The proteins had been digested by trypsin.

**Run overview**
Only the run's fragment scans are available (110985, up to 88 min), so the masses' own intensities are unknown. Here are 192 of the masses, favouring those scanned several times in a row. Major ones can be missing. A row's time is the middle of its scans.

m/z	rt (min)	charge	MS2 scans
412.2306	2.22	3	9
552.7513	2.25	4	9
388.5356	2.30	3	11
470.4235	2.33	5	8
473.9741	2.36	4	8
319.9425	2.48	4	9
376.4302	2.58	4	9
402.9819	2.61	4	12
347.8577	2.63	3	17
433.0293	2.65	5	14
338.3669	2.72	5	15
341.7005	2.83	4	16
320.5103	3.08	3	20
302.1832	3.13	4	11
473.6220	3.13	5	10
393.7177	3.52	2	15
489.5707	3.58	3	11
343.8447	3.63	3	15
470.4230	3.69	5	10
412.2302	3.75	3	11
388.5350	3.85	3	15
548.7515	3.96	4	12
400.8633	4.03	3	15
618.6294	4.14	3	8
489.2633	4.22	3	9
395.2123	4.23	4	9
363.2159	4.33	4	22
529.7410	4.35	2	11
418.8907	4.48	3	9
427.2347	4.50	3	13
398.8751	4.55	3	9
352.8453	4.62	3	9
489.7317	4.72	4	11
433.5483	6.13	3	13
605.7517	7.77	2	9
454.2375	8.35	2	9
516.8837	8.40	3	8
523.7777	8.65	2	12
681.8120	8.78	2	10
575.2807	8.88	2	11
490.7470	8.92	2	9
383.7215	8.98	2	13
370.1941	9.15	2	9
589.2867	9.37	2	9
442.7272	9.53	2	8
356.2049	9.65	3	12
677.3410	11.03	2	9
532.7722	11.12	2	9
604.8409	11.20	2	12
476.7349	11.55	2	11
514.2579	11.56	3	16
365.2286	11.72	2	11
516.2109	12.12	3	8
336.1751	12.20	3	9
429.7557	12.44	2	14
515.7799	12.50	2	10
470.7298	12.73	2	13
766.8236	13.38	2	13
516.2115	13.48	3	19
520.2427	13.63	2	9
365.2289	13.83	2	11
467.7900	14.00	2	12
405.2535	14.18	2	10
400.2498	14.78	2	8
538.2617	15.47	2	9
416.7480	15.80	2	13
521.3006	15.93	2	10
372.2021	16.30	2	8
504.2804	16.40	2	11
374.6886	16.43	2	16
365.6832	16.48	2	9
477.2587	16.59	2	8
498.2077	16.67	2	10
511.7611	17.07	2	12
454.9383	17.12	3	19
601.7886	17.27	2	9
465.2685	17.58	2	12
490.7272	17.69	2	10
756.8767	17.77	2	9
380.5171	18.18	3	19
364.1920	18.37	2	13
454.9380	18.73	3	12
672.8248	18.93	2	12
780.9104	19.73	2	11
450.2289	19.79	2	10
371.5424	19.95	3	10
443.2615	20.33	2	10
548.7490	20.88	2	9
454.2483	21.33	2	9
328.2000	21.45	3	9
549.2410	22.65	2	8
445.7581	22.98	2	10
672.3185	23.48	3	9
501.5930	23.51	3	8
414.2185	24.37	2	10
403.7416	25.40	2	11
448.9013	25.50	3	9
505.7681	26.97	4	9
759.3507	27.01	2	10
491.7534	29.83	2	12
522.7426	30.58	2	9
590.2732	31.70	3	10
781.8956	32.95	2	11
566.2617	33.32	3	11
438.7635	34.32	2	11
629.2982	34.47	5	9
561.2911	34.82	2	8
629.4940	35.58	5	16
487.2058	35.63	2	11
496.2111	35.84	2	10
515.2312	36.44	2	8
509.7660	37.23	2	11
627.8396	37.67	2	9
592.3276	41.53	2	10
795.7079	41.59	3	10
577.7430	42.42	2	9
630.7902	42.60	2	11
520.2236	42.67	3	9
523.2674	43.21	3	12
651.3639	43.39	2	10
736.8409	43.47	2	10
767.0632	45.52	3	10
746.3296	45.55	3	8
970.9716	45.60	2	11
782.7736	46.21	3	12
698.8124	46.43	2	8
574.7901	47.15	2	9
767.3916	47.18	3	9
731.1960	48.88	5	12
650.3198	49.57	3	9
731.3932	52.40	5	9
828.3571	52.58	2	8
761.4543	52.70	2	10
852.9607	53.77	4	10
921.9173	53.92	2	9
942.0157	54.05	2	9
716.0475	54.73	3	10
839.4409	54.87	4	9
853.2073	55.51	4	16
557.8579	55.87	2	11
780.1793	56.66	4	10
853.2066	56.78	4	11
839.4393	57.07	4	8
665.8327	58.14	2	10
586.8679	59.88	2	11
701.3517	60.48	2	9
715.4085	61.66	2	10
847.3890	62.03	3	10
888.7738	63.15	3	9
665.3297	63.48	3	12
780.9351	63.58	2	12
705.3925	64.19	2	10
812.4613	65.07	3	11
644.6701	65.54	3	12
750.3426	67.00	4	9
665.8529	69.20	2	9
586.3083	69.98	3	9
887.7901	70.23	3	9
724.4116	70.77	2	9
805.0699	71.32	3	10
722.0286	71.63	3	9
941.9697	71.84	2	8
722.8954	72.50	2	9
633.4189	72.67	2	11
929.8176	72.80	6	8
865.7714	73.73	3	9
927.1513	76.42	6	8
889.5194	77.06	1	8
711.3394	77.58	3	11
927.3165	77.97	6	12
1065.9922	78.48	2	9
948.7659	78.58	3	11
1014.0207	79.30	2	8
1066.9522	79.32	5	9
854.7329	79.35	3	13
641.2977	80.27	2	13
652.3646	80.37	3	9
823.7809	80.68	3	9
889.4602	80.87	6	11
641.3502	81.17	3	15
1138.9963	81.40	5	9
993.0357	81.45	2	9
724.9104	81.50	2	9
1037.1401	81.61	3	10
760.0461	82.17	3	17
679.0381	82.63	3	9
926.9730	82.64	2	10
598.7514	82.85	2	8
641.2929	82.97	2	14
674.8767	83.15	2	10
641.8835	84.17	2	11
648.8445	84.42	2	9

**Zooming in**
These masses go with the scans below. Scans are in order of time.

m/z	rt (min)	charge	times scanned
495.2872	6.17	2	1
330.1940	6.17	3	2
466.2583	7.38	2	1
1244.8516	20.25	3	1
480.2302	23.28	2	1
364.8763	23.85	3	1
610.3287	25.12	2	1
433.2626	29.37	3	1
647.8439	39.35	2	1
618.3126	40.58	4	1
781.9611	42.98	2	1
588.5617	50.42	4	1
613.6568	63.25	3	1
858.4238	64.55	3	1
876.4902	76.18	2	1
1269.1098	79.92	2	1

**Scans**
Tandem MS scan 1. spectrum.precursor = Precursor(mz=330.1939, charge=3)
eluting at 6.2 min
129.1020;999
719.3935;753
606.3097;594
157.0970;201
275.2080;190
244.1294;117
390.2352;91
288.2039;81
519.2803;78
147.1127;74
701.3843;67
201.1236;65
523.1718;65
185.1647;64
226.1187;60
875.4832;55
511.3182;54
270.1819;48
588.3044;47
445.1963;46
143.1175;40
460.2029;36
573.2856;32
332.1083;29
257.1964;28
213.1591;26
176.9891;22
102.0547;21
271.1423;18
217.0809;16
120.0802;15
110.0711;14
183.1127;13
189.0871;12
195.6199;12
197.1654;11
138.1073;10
Fragment assignments: 147.11 y1; 275.21 y2; 138.11 y2 2+; 390.24 y3; 195.62 y3 2+; 519.28 y4; 606.31 y5; 719.39 y6; 875.48 y8; 270.18 b3; 129.10 y1-H2O; 257.20 y2-H2O; 588.30 y5-H2O; 701.38 y6-H2O; 143.12 a2; 157.10 internal GV; 183.11 internal LS-H2O; 185.16 internal VL-CO; 189.09 internal SE-CO; 201.12 internal LS; 213.16 internal VL; 217.08 internal SE; 244.13 internal DK; 332.11 internal SED; 445.20 internal LSED; 460.20 internal SEDK; 102.05 imm. E
Match: IGVLSEDKK
Reliability: very high, 99%

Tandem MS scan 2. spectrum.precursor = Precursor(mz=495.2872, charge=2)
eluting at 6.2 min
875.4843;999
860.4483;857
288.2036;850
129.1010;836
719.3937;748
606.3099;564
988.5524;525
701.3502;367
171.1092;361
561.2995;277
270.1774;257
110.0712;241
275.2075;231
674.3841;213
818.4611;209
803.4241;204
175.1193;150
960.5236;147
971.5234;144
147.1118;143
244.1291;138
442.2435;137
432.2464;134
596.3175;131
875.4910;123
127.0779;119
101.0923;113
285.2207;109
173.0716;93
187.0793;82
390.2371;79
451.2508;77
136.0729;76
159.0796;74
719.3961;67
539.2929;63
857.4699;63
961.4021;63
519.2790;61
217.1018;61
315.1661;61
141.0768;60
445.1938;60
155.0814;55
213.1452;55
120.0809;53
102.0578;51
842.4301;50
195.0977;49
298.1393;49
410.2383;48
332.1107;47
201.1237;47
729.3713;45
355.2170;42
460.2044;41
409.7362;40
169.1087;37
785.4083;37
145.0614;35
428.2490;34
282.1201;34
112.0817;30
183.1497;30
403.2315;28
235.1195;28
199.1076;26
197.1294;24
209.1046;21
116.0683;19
Fragment assignments: 147.11 y1; 275.21 y2; 390.24 y3; 519.28 y4; 606.31 y5; 719.39 y6; 818.46 y7; 409.74 y7 2+; 875.48 y8; 270.18 b3; 129.10 y1-H2O; 857.47 y8-H2O; 332.11 internal SED; 445.19 internal LSED; 460.20 internal SEDK; 410.24 y7 2+ M+1
Match: IGVLSEDKK isolated at M+1
Reliability: very high, 99%

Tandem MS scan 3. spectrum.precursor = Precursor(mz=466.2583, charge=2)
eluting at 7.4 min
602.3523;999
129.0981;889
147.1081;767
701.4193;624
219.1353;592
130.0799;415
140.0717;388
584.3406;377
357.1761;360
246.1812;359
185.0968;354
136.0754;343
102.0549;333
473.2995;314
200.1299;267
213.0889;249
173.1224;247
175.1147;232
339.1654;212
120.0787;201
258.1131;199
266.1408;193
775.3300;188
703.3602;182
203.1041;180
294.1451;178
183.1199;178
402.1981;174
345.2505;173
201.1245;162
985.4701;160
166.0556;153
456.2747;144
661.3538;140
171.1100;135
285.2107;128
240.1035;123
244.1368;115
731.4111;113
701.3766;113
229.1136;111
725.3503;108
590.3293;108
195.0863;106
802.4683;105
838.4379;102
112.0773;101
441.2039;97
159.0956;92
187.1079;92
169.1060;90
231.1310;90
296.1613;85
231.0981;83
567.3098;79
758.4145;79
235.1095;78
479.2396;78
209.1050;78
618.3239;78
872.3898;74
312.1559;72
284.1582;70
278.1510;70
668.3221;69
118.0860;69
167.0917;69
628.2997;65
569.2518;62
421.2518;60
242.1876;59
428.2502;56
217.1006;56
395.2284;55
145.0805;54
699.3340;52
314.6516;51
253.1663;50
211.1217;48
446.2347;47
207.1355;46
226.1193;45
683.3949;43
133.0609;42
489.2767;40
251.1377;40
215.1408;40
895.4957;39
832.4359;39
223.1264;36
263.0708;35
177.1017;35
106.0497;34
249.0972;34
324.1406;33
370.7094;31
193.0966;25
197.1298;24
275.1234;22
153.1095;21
Fragment assignments: 246.18 y2; 345.25 y3; 602.35 y5; 701.42 y6; 802.47 y7; 231.10 b2; 584.34 y5-H2O; 213.09 b2-H2O; 312.16 b3-H2O; 569.25 b5-H2O; 668.32 b6-H2O; 102.05 a1; 203.10 a2; 339.17 internal VEQ-H2O; 357.18 internal VEQ
Match: ETVEQVVK
Reliability: very high, 99%

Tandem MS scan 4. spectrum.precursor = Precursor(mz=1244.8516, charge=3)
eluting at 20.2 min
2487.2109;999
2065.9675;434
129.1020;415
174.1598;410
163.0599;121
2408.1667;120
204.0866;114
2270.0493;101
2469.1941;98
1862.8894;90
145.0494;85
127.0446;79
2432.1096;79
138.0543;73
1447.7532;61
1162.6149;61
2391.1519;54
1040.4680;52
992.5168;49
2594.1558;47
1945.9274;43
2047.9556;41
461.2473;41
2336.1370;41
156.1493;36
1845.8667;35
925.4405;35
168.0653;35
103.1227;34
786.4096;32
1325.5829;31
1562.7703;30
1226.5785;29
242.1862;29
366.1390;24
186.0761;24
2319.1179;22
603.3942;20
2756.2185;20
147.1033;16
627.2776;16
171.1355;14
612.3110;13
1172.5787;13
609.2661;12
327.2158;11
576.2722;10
Fragment assignments: nothing assigned
Match: no peptide assigned

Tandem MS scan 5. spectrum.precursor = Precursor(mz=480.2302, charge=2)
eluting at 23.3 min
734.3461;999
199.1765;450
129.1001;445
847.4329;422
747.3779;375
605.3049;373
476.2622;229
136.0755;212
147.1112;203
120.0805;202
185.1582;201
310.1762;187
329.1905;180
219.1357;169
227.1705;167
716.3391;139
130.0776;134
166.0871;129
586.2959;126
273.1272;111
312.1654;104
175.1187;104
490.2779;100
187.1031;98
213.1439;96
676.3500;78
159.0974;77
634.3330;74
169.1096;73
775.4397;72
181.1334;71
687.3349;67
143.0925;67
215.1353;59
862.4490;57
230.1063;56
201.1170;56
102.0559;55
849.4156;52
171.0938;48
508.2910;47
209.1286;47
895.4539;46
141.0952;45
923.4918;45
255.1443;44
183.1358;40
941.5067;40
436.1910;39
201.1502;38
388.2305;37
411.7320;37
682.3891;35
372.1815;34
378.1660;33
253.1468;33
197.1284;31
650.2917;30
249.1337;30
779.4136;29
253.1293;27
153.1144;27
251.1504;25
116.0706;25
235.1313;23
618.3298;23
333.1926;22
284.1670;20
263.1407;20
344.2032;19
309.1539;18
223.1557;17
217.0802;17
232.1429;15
Fragment assignments: 147.11 y1; 310.18 y2; 687.33 y5; 273.13 b2; 436.19 b3; 650.29 b5; 209.13 b2-CH4SO; 136.08 imm. Y
Match: (+26.02)-VM(+15.99)YVDYK
Reliability: very low, 30%

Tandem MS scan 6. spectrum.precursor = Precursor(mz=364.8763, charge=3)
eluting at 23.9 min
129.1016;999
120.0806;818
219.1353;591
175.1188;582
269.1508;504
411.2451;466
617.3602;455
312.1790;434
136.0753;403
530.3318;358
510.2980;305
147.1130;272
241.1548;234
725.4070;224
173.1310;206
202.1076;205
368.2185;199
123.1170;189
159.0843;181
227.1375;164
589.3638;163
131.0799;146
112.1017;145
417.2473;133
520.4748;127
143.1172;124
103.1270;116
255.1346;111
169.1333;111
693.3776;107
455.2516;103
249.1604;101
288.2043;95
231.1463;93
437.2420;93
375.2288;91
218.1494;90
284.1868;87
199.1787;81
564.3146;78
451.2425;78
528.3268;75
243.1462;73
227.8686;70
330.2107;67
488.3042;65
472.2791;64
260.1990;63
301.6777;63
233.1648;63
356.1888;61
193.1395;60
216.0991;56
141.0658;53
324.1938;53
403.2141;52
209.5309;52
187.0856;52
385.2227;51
Fragment assignments: 175.12 y1; 312.18 y2; 411.25 y3; 725.41 y6; 269.15 b2; 368.22 b3; 455.25 b4; 437.24 b4-H2O; 451.24 b8-NH3 2+; 241.15 a2
Match: (+26.02)-LEVSQVVHR
Reliability: high, 85%

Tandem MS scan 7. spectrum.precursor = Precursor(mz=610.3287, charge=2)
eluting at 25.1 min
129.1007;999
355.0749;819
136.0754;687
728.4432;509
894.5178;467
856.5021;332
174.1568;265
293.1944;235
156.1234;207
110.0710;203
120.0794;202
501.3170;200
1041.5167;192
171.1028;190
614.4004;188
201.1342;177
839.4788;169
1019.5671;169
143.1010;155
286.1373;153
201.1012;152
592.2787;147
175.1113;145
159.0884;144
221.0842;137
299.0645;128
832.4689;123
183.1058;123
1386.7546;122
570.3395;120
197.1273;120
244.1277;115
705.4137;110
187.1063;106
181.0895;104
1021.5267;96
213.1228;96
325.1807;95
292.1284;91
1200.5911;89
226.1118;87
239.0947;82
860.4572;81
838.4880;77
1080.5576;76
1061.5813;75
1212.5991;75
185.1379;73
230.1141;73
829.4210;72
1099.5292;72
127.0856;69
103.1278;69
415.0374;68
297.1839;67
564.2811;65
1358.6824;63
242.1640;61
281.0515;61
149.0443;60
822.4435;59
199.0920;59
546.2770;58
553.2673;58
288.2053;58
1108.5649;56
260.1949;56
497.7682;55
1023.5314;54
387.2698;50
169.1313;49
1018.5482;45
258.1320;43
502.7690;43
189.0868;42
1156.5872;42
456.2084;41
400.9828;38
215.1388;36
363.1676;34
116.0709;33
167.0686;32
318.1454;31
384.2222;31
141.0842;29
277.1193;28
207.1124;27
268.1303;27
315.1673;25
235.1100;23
Fragment assignments: 288.21 y2; 387.27 y3; 501.32 y4; 614.40 y5; 728.44 y6; 856.50 y7; 1019.57 y8; 839.48 y7-NH3; 363.17 internal AYQ; 136.08 imm. Y
Match: EAYQNINVLR
Reliability: high, 90%

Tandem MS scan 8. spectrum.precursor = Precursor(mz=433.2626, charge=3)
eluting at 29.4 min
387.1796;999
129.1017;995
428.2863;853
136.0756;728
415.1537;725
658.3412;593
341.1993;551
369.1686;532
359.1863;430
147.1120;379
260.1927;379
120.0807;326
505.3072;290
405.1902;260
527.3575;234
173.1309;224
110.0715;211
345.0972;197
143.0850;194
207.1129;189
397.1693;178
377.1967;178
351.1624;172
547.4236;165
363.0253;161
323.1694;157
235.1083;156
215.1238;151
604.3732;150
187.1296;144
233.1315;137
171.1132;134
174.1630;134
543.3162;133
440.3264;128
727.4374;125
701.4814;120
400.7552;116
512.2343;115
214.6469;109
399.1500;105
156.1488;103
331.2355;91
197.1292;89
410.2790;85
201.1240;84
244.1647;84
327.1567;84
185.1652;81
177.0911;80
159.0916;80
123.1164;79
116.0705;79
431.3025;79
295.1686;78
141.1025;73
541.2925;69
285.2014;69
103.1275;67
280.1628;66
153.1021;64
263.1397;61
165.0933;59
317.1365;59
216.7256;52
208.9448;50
Fragment assignments: 147.11 y1; 260.19 y2; 331.24 y3; 428.29 y4; 214.65 y4 2+; 543.32 y5; 658.34 y6; 440.33 b4; 527.36 b5; 129.10 y1-H2O; 410.28 y4-H2O; 399.15 internal DDPA
Match: KVLVSLDDPALK
Reliability: very high, 99%

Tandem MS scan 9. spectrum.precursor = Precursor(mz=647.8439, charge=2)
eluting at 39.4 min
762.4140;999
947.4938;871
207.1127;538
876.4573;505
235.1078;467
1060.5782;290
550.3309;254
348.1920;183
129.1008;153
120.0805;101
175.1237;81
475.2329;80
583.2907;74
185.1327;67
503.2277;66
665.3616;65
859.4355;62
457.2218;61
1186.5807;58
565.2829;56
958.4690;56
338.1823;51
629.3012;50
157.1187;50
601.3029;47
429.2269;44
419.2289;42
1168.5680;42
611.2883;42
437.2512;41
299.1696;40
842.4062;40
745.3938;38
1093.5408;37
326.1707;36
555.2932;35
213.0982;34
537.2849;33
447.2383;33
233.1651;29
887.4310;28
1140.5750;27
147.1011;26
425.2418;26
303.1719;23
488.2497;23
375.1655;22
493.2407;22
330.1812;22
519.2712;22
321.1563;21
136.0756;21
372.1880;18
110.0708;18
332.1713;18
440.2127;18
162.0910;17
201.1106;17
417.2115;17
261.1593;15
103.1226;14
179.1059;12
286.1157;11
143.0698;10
Fragment assignments: 338.18 y2; 437.25 y3; 550.33 y4; 665.36 y5; 762.41 y6; 876.46 y7; 947.49 y8; 1060.58 y9; 235.11 b2; 348.19 b3; 419.23 b4; 321.16 y2-NH3; 745.39 y6-NH3; 859.44 y7-NH3; 330.18 b3-H2O; 207.11 a2; 233.17 internal FI-CO; 261.16 internal FI; 299.17 internal IAN; 326.17 internal PDL; 425.24 internal PDLV; 440.21 internal NPDL; 120.08 imm. F; 136.08 imm. Y
Match: SFIANPDLVYR
Reliability: very high, 99%

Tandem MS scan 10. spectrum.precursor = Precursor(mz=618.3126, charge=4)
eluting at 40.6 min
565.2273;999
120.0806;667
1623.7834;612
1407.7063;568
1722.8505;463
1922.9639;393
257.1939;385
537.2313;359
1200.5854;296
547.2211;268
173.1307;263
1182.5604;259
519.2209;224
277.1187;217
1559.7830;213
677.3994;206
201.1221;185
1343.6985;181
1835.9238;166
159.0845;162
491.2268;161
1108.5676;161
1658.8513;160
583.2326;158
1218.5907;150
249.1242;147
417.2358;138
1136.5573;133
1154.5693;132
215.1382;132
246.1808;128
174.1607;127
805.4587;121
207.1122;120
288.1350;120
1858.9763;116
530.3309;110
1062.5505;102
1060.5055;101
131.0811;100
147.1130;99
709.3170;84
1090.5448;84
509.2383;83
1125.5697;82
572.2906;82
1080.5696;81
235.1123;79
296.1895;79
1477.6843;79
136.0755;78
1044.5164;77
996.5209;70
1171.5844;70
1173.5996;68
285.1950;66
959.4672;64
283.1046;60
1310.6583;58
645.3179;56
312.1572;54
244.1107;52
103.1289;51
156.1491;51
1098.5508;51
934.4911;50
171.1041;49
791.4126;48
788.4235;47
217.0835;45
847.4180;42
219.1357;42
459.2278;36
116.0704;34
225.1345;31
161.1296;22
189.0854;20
Fragment assignments: 147.11 y1; 246.18 y2; 709.32 y6; 959.47 y8; 1060.51 y9; 1173.60 y10; 1310.66 y11; 1407.71 y12; 1623.78 y14; 1722.85 y15; 1835.92 y16; 1922.96 y17; 934.49 b9; 645.32 y6-CH4SO; 1559.78 y14-CH4SO; 1658.85 y15-CH4SO; 1858.98 y17-CH4SO; 288.14 b3-H2O; 131.08 a2; 120.08 imm. F
Match: ASFEISLVSEPHLTHLSNM(+15.99)DVK
Reliability: very high, 99%

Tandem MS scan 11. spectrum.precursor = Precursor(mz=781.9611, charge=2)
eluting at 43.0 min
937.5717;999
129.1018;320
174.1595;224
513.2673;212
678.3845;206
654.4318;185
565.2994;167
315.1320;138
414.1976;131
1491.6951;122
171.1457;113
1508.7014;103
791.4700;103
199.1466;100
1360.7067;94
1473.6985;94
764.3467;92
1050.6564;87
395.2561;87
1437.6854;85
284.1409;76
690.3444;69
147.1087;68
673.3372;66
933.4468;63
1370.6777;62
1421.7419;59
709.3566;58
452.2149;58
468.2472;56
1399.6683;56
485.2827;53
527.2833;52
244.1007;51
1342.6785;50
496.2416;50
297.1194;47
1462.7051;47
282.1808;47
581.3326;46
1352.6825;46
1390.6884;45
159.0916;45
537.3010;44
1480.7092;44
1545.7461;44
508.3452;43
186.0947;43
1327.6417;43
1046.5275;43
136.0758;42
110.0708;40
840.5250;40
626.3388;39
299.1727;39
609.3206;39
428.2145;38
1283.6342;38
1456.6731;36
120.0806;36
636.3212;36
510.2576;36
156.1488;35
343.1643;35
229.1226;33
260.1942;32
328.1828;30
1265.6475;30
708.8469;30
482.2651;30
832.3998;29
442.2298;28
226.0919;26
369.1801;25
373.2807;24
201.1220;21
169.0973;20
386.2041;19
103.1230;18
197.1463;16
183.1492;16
Fragment assignments: 260.19 y2; 373.28 y3; 840.53 y8; 937.57 y9; 1050.66 y10; 199.15 b2; 328.18 b3; 442.23 b4; 513.27 b5; 626.34 b6; 129.10 y1-H2O; 496.24 b5-NH3; 609.32 b6-NH3; 282.18 internal AIP; 297.12 internal ENA-H2O; 299.17 internal NAI; 315.13 internal ENA; 343.16 internal VEN; 414.20 internal VENA; 428.21 internal ENAI; 452.21 internal PGEPA; 565.30 internal PGEPAI
Match: VVENAIPGEPAIIIK
Reliability: very high, 99%

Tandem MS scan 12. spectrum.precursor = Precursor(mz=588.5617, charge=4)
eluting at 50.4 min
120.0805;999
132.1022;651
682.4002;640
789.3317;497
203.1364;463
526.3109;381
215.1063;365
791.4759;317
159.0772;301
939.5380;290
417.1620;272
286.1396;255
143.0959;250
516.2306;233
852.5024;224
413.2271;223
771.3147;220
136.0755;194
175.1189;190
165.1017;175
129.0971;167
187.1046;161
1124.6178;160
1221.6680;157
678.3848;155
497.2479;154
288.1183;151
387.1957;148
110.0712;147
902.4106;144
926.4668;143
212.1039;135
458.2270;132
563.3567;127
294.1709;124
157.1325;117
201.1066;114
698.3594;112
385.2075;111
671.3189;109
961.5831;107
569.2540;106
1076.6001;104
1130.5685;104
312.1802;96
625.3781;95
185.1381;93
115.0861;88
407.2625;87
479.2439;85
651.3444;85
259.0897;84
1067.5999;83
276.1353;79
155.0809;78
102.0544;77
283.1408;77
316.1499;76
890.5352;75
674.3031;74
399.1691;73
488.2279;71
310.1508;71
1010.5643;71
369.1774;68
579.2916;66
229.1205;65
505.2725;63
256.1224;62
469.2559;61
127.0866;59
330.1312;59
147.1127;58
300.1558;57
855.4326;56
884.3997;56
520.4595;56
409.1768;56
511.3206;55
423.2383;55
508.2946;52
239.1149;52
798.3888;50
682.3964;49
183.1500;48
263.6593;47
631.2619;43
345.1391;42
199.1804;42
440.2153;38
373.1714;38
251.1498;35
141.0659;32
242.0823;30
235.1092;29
Fragment assignments: 175.12 y1; 312.18 y2; 413.23 y3; 526.31 y4; 263.66 y4 2+; 625.38 y5; 682.40 y6; 852.50 y8; 939.54 y9; 1010.56 y10; 1067.60 y11; 1124.62 y12; 1221.67 y13; 276.14 b2; 698.36 b6; 926.47 b8; 1130.57 b10; 508.29 y4-H2O; 855.43 b18-NH3 2+; 212.10 internal GPG; 283.14 internal PGGA; 310.15 internal ATH; 423.24 internal ATHI; 110.07 imm. H; 120.08 imm. F
Match: FQATHILDFGPGGASGLGVLTHR
Reliability: very high, 99%

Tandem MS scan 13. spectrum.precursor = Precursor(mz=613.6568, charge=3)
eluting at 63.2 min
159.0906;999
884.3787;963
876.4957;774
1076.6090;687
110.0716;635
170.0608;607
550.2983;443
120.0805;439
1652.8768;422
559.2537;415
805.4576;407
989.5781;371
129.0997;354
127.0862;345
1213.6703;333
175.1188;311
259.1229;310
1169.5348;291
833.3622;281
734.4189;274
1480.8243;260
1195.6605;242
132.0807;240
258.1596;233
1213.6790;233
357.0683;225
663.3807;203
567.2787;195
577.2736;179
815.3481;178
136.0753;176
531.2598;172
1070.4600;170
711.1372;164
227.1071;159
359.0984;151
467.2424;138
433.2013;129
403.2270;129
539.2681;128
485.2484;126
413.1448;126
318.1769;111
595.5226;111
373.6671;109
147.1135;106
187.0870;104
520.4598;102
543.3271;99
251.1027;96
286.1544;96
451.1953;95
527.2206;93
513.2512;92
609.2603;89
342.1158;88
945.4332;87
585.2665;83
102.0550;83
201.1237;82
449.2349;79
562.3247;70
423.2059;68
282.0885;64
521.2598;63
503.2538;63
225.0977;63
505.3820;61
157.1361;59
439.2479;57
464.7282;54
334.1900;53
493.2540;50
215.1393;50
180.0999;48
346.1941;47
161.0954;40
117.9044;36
Fragment assignments: 175.12 y1; 403.23 y3; 550.30 y4; 663.38 y5; 734.42 y6; 805.46 y7; 876.50 y8; 989.58 y9; 1076.61 y10; 1213.67 y11; 1480.82 y14; 1652.88 y16; 527.22 b5; 1195.66 y11-H2O; 201.12 internal SI; 225.10 internal HS; 334.19 internal PVH; 110.07 imm. H; 120.08 imm. F; 159.09 imm. W
Match: WGDAPVHSIAAALFLDR
Reliability: very high, 99%

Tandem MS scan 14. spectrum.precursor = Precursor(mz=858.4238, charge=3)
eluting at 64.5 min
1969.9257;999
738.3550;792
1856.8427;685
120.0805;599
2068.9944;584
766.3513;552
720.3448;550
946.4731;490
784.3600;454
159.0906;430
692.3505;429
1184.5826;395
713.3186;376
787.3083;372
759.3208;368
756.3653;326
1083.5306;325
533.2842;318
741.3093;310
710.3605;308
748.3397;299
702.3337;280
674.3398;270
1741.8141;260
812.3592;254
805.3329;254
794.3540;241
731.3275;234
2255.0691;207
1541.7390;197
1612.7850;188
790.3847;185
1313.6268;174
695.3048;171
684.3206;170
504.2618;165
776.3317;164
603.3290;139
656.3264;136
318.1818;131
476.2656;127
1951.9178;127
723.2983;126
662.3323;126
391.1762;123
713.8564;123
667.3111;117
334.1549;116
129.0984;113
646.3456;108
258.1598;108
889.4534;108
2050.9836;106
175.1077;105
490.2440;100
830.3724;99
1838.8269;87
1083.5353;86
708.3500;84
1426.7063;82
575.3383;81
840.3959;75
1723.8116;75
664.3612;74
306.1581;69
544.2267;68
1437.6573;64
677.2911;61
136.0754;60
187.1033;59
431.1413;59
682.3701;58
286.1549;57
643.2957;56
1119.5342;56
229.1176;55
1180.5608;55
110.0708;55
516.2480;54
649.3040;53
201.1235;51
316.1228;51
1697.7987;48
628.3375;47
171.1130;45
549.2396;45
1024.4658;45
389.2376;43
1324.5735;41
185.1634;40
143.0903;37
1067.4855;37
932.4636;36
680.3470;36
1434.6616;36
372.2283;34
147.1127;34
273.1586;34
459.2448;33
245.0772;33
Fragment assignments: nothing assigned
Match: not identified
Some peaks fit a peptide that may have been co-isolated: LGFWVIDEADLETHGVQEPFNR, charge 3, m/z 858.09; its peaks: 171.11 b2; 318.18 b3; 504.26 b4; 533.28 y4; 603.33 b5; 790.38 y6; 889.45 y7; 946.47 y8; 1083.54 y9; 1184.58 y10; 1313.63 y11; 1426.71 y12; 1541.74 y13; 1741.81 y15; 1856.84 y16; 1969.93 y17; 2068.99 y18; 2255.07 y19

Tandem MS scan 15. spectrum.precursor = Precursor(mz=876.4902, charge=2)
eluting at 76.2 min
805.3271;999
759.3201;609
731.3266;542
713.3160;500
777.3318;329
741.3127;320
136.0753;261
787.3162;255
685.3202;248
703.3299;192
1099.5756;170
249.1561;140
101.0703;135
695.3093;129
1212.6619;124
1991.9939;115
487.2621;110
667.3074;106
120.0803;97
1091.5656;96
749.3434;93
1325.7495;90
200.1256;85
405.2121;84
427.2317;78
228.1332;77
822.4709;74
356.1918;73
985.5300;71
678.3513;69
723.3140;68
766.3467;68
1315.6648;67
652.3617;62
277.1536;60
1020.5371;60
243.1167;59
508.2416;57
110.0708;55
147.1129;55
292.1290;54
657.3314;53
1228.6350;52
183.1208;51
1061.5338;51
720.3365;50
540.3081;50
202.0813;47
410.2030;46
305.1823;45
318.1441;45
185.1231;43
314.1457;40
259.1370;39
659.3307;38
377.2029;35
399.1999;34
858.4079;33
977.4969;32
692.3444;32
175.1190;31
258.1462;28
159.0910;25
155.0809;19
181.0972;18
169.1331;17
Fragment assignments: 147.11 y1; 305.18 y3; 652.36 y6; 822.47 y8; 985.53 y9; 1099.58 y10; 1212.66 y11; 1325.75 y12; 228.13 b2; 356.19 b3; 427.23 b4; 540.31 b5; 410.20 b4-NH3; 101.07 imm. Q; 120.08 imm. F; 136.08 imm. Y
Match: LNQALINYGLSFLASK
Reliability: very high, 99%

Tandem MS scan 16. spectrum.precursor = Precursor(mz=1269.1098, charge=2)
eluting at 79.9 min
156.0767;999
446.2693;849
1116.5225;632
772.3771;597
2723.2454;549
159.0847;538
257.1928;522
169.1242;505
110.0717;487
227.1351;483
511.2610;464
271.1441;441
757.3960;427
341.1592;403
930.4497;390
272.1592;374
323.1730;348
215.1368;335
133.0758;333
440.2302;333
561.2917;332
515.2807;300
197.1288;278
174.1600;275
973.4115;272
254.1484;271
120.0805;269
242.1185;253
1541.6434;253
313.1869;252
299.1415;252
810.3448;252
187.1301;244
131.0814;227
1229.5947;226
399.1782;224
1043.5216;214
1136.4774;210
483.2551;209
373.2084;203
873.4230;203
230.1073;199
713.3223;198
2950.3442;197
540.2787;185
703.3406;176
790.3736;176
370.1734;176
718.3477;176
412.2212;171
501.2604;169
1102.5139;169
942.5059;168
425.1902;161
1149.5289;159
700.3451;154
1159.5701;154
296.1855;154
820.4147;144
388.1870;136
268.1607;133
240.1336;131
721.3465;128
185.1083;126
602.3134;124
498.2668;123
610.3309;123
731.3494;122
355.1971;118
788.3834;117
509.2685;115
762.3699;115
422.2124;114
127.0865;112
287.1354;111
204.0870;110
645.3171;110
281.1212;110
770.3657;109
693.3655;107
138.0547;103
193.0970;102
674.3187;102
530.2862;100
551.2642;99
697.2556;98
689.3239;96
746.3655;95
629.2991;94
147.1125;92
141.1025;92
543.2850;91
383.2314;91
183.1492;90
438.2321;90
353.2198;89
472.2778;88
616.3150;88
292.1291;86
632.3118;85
Fragment assignments: nothing assigned
Match: unassigned

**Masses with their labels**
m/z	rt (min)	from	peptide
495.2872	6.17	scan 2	IGVLSEDKK isolated at M+1
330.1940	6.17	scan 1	IGVLSEDKK
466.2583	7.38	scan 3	ETVEQVVK
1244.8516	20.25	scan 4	unassigned
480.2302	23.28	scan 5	(+26.02)-VM(+15.99)YVDYK (only a guess)
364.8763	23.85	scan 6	(+26.02)-LEVSQVVHR
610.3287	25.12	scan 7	EAYQNINVLR
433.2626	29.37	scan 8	KVLVSLDDPALK
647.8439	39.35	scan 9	SFIANPDLVYR
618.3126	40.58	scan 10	ASFEISLVSEPHLTHLSNM(+15.99)DVK
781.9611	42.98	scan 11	VVENAIPGEPAIIIK
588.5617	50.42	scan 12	FQATHILDFGPGGASGLGVLTHR
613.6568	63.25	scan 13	WGDAPVHSIAAALFLDR
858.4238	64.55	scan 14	unassigned
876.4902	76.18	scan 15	LNQALINYGLSFLASK
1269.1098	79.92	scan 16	unassigned